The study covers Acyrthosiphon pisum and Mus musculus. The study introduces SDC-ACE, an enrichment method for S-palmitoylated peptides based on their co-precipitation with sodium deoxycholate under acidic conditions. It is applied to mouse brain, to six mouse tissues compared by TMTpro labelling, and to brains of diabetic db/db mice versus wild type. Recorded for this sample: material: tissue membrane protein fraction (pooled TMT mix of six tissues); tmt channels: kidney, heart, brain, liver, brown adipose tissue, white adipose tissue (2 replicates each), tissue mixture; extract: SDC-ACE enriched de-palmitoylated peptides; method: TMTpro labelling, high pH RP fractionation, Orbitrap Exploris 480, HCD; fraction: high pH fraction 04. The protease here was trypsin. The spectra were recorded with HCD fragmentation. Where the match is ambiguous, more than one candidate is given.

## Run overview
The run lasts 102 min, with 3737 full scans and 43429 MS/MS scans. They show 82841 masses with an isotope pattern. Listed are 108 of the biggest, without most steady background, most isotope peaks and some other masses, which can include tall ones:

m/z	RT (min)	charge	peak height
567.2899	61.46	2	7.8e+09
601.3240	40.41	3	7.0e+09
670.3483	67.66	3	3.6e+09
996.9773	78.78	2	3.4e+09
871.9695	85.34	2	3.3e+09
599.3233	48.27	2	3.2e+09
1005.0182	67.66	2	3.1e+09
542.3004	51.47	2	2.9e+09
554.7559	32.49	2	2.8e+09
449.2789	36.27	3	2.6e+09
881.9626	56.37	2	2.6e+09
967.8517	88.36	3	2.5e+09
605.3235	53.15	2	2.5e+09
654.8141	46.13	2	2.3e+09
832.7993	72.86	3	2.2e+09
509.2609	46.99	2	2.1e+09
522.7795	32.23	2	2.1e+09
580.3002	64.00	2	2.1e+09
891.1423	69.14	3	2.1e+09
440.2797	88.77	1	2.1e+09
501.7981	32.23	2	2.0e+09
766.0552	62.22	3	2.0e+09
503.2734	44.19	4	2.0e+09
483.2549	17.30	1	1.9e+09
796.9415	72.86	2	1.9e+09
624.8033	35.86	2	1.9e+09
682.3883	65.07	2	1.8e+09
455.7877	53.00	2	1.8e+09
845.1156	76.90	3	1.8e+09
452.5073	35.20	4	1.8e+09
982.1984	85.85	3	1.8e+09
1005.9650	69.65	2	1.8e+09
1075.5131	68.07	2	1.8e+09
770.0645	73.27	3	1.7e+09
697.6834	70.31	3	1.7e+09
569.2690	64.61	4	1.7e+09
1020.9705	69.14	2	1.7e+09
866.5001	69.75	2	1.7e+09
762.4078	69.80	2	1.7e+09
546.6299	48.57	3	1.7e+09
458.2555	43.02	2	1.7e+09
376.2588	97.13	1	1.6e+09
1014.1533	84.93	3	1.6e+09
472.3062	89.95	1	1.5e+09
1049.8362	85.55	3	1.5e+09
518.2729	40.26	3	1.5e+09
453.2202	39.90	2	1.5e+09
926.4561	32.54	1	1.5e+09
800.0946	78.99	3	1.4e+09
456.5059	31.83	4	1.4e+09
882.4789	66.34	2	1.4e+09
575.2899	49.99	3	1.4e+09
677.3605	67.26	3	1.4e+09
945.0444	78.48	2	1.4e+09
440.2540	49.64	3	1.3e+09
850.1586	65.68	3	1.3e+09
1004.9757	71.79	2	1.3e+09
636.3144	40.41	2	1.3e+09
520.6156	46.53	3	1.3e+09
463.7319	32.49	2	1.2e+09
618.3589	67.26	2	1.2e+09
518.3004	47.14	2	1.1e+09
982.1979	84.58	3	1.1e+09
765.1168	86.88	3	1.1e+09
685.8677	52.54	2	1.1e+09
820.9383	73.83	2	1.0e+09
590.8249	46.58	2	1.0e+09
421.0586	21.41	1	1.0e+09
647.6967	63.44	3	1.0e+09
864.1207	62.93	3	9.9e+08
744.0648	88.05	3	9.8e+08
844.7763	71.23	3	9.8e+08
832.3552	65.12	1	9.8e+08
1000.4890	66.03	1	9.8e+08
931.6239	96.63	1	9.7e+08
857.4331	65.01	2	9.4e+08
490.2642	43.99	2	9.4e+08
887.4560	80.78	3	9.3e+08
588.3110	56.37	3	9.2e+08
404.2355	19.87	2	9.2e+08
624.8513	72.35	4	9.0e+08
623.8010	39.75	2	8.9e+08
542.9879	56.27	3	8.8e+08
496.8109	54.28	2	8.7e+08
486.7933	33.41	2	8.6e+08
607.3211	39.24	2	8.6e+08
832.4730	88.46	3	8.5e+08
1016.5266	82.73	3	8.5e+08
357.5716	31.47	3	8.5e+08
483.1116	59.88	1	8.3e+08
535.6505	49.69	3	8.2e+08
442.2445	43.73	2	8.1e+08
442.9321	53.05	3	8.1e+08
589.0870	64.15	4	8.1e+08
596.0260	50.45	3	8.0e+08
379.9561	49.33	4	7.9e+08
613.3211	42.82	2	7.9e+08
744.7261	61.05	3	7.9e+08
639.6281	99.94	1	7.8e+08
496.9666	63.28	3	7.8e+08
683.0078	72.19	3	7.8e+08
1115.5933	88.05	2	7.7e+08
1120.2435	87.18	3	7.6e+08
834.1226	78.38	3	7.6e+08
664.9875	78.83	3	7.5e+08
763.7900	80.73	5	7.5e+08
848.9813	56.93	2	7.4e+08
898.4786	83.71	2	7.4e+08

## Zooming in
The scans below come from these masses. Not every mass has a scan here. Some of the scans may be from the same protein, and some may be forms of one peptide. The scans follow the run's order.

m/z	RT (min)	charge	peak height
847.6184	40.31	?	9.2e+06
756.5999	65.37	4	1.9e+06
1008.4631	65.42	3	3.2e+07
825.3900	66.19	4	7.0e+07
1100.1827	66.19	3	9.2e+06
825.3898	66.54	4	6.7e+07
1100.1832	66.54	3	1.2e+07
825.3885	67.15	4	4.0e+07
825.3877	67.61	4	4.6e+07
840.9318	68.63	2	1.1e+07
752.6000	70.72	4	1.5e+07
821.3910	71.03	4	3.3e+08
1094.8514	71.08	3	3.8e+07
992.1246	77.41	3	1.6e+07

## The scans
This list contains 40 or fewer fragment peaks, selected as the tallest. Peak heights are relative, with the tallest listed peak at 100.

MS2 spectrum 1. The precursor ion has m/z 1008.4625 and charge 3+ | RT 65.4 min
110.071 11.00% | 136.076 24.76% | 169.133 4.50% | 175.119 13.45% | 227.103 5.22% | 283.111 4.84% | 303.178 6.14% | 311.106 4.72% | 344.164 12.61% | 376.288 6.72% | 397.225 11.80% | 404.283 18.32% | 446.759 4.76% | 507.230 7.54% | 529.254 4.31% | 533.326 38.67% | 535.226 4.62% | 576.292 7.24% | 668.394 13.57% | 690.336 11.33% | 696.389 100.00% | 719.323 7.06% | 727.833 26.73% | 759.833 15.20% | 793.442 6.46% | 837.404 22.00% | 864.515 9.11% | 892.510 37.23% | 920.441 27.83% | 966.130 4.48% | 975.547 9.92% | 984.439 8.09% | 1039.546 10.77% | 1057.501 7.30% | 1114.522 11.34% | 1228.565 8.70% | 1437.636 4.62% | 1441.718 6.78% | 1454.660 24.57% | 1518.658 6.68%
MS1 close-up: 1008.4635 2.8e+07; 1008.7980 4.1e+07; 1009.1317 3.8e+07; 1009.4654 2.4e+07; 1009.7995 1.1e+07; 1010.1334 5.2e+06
Ions assigned: 175.119: y1 +R, 303.178: y2 +Q, 576.292: y4 +C(cam)I, 690.336: y5 +N, 837.404: y6 +F, 984.439: y7 +M(ox), 1518.658: y12, 759.833: y12++, 404.283: b1 +(tmtpro)-V, 533.326: b2 +E, 696.389: b3 +Y, 793.442: b4 +P, 892.510: b5 +V, 1039.546: b6 +M(ox), 920.441: y7-CH4SO, 1057.501: y8-CH4SO, 1114.522: y9-CH4SO, 1228.565: y10-CH4SO, 1454.660: y12-CH4SO, 727.833: y12-CH4SO++, 975.547: b6-CH4SO, 1441.718: b10-CH4SO, 376.288: a1, 668.394: a3, 864.515: a5, 227.103: int(PE), 283.111: int(M(ox)Y-CO), 311.106: int(M(ox)Y), 344.164: int(PVM(ox)), 507.230: int(YPVM(ox)), 535.226: int(PENGH), 110.071: imm H, 136.076: imm Y
Match: (tmtpro)-VEYPVM(ox)YSTDPENGHM(ox)FNC(cam)IQR 99%
Protein: Glutathione S-transferase 3, mitochondrial (Mgst3, Q9CPU4)

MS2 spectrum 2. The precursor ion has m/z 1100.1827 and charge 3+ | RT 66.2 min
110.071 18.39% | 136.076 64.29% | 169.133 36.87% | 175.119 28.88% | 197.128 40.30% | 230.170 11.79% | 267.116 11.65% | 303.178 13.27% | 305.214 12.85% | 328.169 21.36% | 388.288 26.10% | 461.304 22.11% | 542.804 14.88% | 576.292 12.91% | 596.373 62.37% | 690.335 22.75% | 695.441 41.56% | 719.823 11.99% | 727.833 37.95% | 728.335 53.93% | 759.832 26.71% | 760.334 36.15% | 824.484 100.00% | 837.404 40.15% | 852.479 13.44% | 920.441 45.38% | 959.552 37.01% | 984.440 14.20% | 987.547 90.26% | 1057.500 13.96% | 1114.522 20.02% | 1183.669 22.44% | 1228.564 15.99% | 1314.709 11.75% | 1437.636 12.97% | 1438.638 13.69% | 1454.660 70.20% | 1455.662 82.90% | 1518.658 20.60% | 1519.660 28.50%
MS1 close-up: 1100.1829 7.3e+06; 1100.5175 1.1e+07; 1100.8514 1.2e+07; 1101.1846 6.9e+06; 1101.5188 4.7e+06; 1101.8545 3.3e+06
Against scan 1, the neutral mass is about 275.16 Da heavier. Shared peaks include scan 1's y1, y2, y4, y5, y6, y7, y12 and y12++. Shifted by that mass: that scan's b6 to 1314.709 (b8 here).
Ions assigned: 175.119: y1 +R, 303.178: y2 +Q, 576.292: y4 +C(cam)I, 690.335: y5 +N, 837.404: y6 +F, 984.440: y7 +M(ox), 1518.658: y12, 759.832: y12++, 596.373: b2 +YK(tmtpro), 695.441: b3 +V, 824.484: b4 +E, 987.547: b5 +Y, 542.804: b6++ +P, 1183.669: b7 +V, 1314.709: b8 +M, 920.441: y7-CH4SO, 1057.500: y8-CH4SO, 1114.522: y9-CH4SO, 1228.564: y10-CH4SO, 1454.660: y12-CH4SO, 727.833: y12-CH4SO++, 959.552: a5, 169.133: int(PV-CO), 197.128: int(PV), 328.169: int(PVM), 110.071: imm H, 136.076: imm Y, 305.214: intact tag, 728.335: y12-CH4SO++ M+1, 760.334: y12++ M+1, 1455.662: y12-CH4SO M+1, 1519.660: y12 M+1
Match: YK(tmtpro)VEYPVMYSTDPENGHM(ox)FNC(cam)IQR 98%
Protein: Glutathione S-transferase 3, mitochondrial (Mgst3, Q9CPU4)

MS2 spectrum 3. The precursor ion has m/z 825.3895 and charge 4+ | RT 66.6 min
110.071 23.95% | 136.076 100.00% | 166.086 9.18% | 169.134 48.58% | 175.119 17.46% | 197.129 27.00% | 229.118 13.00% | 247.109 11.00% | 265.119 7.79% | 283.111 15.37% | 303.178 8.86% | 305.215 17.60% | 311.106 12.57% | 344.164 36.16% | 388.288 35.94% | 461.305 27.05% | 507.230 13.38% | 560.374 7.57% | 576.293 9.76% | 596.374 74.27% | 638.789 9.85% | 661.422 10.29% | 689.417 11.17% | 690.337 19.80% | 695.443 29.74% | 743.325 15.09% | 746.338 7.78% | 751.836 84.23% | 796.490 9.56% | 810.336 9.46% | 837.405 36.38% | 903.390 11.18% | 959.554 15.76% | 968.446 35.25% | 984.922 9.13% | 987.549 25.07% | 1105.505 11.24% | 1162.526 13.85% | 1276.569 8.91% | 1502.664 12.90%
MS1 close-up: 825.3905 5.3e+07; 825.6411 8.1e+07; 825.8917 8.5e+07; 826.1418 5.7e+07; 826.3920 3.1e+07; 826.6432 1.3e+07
The same neutral mass as scan 2, in a different charge state and at about the same time. A modification may sit on another residue here, which would move the fragments between the two sites. Shared peaks include scan 2's b2, b3, b5, y1, y2, y4, y5 and y6.
Ions assigned: 175.119: y1 +R, 303.178: y2 +Q, 576.293: y4 +C(cam)I, 690.337: y5 +N, 837.405: y6 +F, 968.446: y7 +M, 1105.505: y8 +H, 1162.526: y9 +G, 1276.569: y10 +N, 638.789: y10++, 1502.664: y12 +PE, 751.836: y12++, 903.390: y15++ +STD, 984.922: y16++ +Y, 596.374: b2 +YK(tmtpro), 695.443: b3 +V, 987.549: b5 +EY, 743.325: y12-NH3++, 959.554: a5, 169.134: int(PV-CO), 197.129: int(PV), 229.118: int(VE), 247.109: int(VM(ox)), 283.111: int(M(ox)Y-CO), 311.106: int(M(ox)Y), 344.164: int(PVM(ox)), 507.230: int(YPVM(ox)), 661.422: int(K(tmtpro)VE), 110.071: imm H, 136.076: imm Y, 305.215: intact tag
Match: YK(tmtpro)VEYPVM(ox)YSTDPENGHMFNC(cam)IQR 90%; YK(tmtpro)VEYP(ox)VMYSTDPENGHMFNC(cam)IQR 10%
The fragments leave the site open.
Protein: Glutathione S-transferase 3, mitochondrial (Mgst3, Q9CPU4)

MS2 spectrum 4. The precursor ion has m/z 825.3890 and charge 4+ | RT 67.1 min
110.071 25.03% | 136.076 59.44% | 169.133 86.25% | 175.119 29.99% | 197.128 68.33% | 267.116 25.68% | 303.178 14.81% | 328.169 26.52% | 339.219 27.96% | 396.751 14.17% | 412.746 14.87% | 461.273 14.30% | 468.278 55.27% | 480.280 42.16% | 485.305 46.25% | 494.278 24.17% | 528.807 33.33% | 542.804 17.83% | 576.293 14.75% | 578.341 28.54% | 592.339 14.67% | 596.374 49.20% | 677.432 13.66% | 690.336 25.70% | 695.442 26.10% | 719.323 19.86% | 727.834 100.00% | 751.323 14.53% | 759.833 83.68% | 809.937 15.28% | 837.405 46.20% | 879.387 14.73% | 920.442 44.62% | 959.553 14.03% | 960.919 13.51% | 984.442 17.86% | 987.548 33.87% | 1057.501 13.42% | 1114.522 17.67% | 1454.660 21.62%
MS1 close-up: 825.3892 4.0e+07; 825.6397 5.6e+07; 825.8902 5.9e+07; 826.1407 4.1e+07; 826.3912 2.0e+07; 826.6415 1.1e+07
The same neutral mass as scan 2, in a different charge state. Recurring here: that scan's b6++, y1, y2, y4, y5, y6, y7 and y12++.
Ions assigned: 175.119: y1 +R, 303.178: y2 +Q, 576.293: y4 +C(cam)I, 690.336: y5 +N, 837.405: y6 +F, 984.442: y7 +M(ox), 759.833: y12++, 596.374: b2 +YK(tmtpro), 695.442: b3 +V, 412.746: b4++ +E, 987.548: b5 +Y, 494.278: b5++, 542.804: b6++ +P, 592.339: b7++ +V, 920.442: y7-CH4SO, 1057.501: y8-CH4SO, 1114.522: y9-CH4SO, 1454.660: y12-CH4SO, 727.834: y12-CH4SO++, 751.323: y12-NH3++, 677.432: b3-H2O, 339.219: b3-H2O++, 959.553: a5, 169.133: int(PV-CO), 197.128: int(PV), 328.169: int(PVM), 110.071: imm H, 136.076: imm Y
Match: YK(tmtpro)VEYPVMYSTDPENGHM(ox)FNC(cam)IQR 98%
Protein: Glutathione S-transferase 3, mitochondrial (Mgst3, Q9CPU4)

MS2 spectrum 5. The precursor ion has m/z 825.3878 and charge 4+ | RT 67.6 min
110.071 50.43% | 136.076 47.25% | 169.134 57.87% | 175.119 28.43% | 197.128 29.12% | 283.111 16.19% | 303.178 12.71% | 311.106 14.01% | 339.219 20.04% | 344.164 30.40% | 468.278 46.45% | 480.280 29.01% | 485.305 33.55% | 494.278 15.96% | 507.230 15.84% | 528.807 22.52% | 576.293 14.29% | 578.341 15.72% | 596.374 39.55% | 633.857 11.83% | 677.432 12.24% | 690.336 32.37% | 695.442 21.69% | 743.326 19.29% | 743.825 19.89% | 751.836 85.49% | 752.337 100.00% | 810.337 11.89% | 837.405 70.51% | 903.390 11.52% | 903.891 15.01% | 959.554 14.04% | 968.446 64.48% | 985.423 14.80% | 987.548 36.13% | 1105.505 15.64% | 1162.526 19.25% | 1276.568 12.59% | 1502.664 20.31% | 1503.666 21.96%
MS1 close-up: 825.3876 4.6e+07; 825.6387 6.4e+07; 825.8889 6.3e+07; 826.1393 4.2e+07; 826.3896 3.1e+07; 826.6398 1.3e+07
Same neutral mass as scan 2, in a different charge state. A modification may sit on another residue here, which would move the fragments between the two sites. Recurring here: that scan's b2, b3, b5, y1, y2, y4, y5 and y6.
Ions assigned: 175.119: y1 +R, 303.178: y2 +Q, 576.293: y4 +C(cam)I, 690.336: y5 +N, 837.405: y6 +F, 968.446: y7 +M, 1105.505: y8 +H, 1162.526: y9 +G, 1276.568: y10 +N, 1502.664: y12 +PE, 751.836: y12++, 903.390: y15++ +STD, 596.374: b2 +YK(tmtpro), 695.442: b3 +V, 987.548: b5 +EY, 494.278: b5++, 743.326: y12-NH3++, 677.432: b3-H2O, 339.219: b3-H2O++, 959.554: a5, 169.134: int(PV-CO), 197.128: int(PV), 283.111: int(M(ox)Y-CO), 311.106: int(M(ox)Y), 344.164: int(PVM(ox)), 507.230: int(YPVM(ox)), 110.071: imm H, 136.076: imm Y, 743.825: y12-NH3++ M+1, 752.337: y12++ M+1, 903.891: y15++ M+1, 1503.666: y12 M+1
Match: YK(tmtpro)VEYPVM(ox)YSTDPENGHMFNC(cam)IQR 90%; YK(tmtpro)VEYP(ox)VMYSTDPENGHMFNC(cam)IQR 10%
The fragments leave the site open.
Protein: Glutathione S-transferase 3, mitochondrial (Mgst3, Q9CPU4)

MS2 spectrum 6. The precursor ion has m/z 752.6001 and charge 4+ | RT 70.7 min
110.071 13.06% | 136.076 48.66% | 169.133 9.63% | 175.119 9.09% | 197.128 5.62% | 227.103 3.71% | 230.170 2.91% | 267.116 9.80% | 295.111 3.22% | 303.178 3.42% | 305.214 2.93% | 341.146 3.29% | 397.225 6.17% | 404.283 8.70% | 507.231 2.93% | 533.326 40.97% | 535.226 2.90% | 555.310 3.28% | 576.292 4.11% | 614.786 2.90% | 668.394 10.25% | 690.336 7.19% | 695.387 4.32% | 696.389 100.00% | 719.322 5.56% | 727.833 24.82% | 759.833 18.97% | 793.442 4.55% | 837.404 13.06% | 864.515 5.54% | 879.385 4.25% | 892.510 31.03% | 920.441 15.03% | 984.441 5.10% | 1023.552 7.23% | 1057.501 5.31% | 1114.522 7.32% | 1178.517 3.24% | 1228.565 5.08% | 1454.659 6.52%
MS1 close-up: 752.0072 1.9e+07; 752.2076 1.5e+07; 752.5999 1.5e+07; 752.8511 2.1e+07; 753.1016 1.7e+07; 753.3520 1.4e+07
Relative to scan 1, this peptide measures about 15.99 Da lighter. The peaks in common include scan 1's b5, y1, y2, y4, y5, y6, y7 and y12++. Moved by the same mass: that scan's b6 to 1023.552.
Ions assigned: 175.119: y1 +R, 303.178: y2 +Q, 576.292: y4 +C(cam)I, 690.336: y5 +N, 837.404: y6 +F, 984.441: y7 +M(ox), 1178.517: y9 +GH, 759.833: y12++ +PEN, 404.283: b1 +(tmtpro)-V, 533.326: b2 +E, 696.389: b3 +Y, 793.442: b4 +P, 892.510: b5 +V, 1023.552: b6 +M, 920.441: y7-CH4SO, 1057.501: y8-CH4SO, 1114.522: y9-CH4SO, 1228.565: y10-CH4SO, 1454.659: y12-CH4SO, 727.833: y12-CH4SO++, 668.394: a3, 864.515: a5, 169.133: int(PV-CO), 197.128: int(PV), 227.103: int(PE), 267.116: int(MY-CO), 295.111: int(MY), 341.146: int(PEN), 535.226: int(PENGH), 110.071: imm H, 136.076: imm Y, 305.214: intact tag
Match: (tmtpro)-VEYPVMYSTDPENGHM(ox)FNC(cam)IQR 99%
Protein: Glutathione S-transferase 3, mitochondrial (Mgst3, Q9CPU4)

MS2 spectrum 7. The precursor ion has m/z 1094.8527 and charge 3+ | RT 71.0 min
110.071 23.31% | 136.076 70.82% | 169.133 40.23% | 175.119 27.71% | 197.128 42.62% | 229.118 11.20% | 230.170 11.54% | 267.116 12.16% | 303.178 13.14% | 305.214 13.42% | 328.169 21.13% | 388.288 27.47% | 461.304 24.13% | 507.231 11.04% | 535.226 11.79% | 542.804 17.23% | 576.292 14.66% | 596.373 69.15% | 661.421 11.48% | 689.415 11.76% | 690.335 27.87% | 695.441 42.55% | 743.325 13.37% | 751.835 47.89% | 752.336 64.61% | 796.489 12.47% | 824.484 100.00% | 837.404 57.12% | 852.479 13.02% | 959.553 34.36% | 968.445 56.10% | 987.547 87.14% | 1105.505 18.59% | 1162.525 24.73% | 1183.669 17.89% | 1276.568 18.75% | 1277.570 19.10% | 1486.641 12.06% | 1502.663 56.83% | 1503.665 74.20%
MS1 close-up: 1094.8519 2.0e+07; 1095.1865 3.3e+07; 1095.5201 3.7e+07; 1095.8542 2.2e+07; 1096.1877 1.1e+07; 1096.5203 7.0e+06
Relative to scan 5, this peptide measures about 15.99 Da lighter. The peaks in common include that scan's y5, y6, y7, y8, y9, y10, y12 and y12++.
Ions assigned: 175.119: y1 +R, 303.178: y2 +Q, 576.292: y4 +C(cam)I, 690.335: y5 +N, 837.404: y6 +F, 968.445: y7 +M, 1105.505: y8 +H, 1162.525: y9 +G, 1276.568: y10 +N, 1502.663: y12 +PE, 751.835: y12++, 596.373: b2 +YK(tmtpro), 695.441: b3 +V, 824.484: b4 +E, 987.547: b5 +Y, 542.804: b6++ +P, 1183.669: b7 +V, 743.325: y12-NH3++, 796.489: a4, 959.553: a5, 169.133: int(PV-CO), 197.128: int(PV), 229.118: int(VE), 328.169: int(PVM), 535.226: int(PENGH), 661.421: int(K(tmtpro)VE), 110.071: imm H, 136.076: imm Y, 305.214: intact tag, 752.336: y12++ M+1, 1277.570: y10 M+1, 1503.665: y12 M+1
Match: YK(tmtpro)VEYPVMYSTDPENGHMFNC(cam)IQR 99%
Protein: Glutathione S-transferase 3, mitochondrial (Mgst3, Q9CPU4)

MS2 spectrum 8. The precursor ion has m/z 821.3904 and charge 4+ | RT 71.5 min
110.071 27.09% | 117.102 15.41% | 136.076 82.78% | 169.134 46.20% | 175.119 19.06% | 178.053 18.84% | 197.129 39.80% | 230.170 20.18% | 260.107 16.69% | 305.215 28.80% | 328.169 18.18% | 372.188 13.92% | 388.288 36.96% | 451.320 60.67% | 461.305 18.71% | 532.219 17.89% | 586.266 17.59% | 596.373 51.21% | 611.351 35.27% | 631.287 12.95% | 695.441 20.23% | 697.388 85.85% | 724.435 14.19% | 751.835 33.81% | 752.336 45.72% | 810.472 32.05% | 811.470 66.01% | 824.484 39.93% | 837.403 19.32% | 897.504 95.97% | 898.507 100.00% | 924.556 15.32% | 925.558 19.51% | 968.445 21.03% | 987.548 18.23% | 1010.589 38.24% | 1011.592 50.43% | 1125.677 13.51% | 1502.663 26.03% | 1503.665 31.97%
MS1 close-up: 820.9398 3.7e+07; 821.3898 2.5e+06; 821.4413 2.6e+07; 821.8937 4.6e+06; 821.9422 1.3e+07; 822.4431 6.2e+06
The same neutral mass as scan 7, at another charge and at about the same time. Recurring here: that scan's b3, b4, b5, y1, y6, y7, y12 and y12++.
Ions assigned: 175.119: y1 +R, 837.403: y6, 968.445: y7 +M, 1502.663: y12, 751.835: y12++, 596.373: b2 +YK(tmtpro), 695.441: b3 +V, 824.484: b4 +E, 987.548: b5 +Y, 328.169: int(PVM), 110.071: imm H, 136.076: imm Y, 305.215: intact tag, 752.336: y12++ M+1, 1503.665: y12 M+1
Match: YK(tmtpro)VEYPVMYSTDPENGHMFNC(cam)IQR 90%
Protein: Glutathione S-transferase 3, mitochondrial (Mgst3, Q9CPU4)

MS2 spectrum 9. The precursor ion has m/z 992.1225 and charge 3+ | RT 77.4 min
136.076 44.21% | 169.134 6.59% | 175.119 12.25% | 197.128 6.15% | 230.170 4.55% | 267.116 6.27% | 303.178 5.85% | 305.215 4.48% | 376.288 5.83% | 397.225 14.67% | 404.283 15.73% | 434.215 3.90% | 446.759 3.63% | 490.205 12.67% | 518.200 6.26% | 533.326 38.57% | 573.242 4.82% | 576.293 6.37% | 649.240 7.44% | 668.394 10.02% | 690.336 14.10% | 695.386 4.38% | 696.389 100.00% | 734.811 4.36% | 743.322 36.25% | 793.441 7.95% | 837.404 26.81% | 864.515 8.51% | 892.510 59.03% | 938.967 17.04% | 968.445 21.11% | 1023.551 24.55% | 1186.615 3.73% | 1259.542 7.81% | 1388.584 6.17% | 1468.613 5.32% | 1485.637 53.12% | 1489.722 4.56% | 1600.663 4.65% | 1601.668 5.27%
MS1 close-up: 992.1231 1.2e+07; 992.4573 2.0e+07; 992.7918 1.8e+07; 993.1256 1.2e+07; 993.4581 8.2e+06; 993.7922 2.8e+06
Ions assigned: no ion series assigned
Match: no peptide assigned

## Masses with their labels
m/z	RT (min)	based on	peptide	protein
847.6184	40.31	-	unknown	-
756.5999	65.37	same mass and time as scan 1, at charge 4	(tmtpro)-VEYPVM(ox)YSTDPENGHM(ox)FNC(cam)IQR	Mgst3
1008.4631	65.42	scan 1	(tmtpro)-VEYPVM(ox)YSTDPENGHM(ox)FNC(cam)IQR	Mgst3
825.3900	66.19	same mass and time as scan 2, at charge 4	YK(tmtpro)VEYPVMYSTDPENGHM(ox)FNC(cam)IQR	Mgst3
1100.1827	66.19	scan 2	YK(tmtpro)VEYPVMYSTDPENGHM(ox)FNC(cam)IQR	Mgst3
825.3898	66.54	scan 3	YK(tmtpro)VEYPVM(ox)YSTDPENGHMFNC(cam)IQR (site uncertain)	Mgst3
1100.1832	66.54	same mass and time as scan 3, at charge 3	YK(tmtpro)VEYPVM(ox)YSTDPENGHMFNC(cam)IQR (site uncertain)	Mgst3
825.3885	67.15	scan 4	YK(tmtpro)VEYPVMYSTDPENGHM(ox)FNC(cam)IQR	Mgst3
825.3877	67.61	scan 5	YK(tmtpro)VEYPVM(ox)YSTDPENGHMFNC(cam)IQR (site uncertain)	Mgst3
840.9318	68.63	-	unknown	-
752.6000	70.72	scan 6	(tmtpro)-VEYPVMYSTDPENGHM(ox)FNC(cam)IQR	Mgst3
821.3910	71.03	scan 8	YK(tmtpro)VEYPVMYSTDPENGHMFNC(cam)IQR	Mgst3
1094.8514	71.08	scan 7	YK(tmtpro)VEYPVMYSTDPENGHMFNC(cam)IQR	Mgst3
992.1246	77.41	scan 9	unknown	-

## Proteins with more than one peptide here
- Scans 1, 2, 3, 4, 5, 6, 7 and 8: 2 peptides of Glutathione S-transferase 3, mitochondrial (Mgst3, Q9CPU4). These scans cover residues 36-59 of its 153 residues.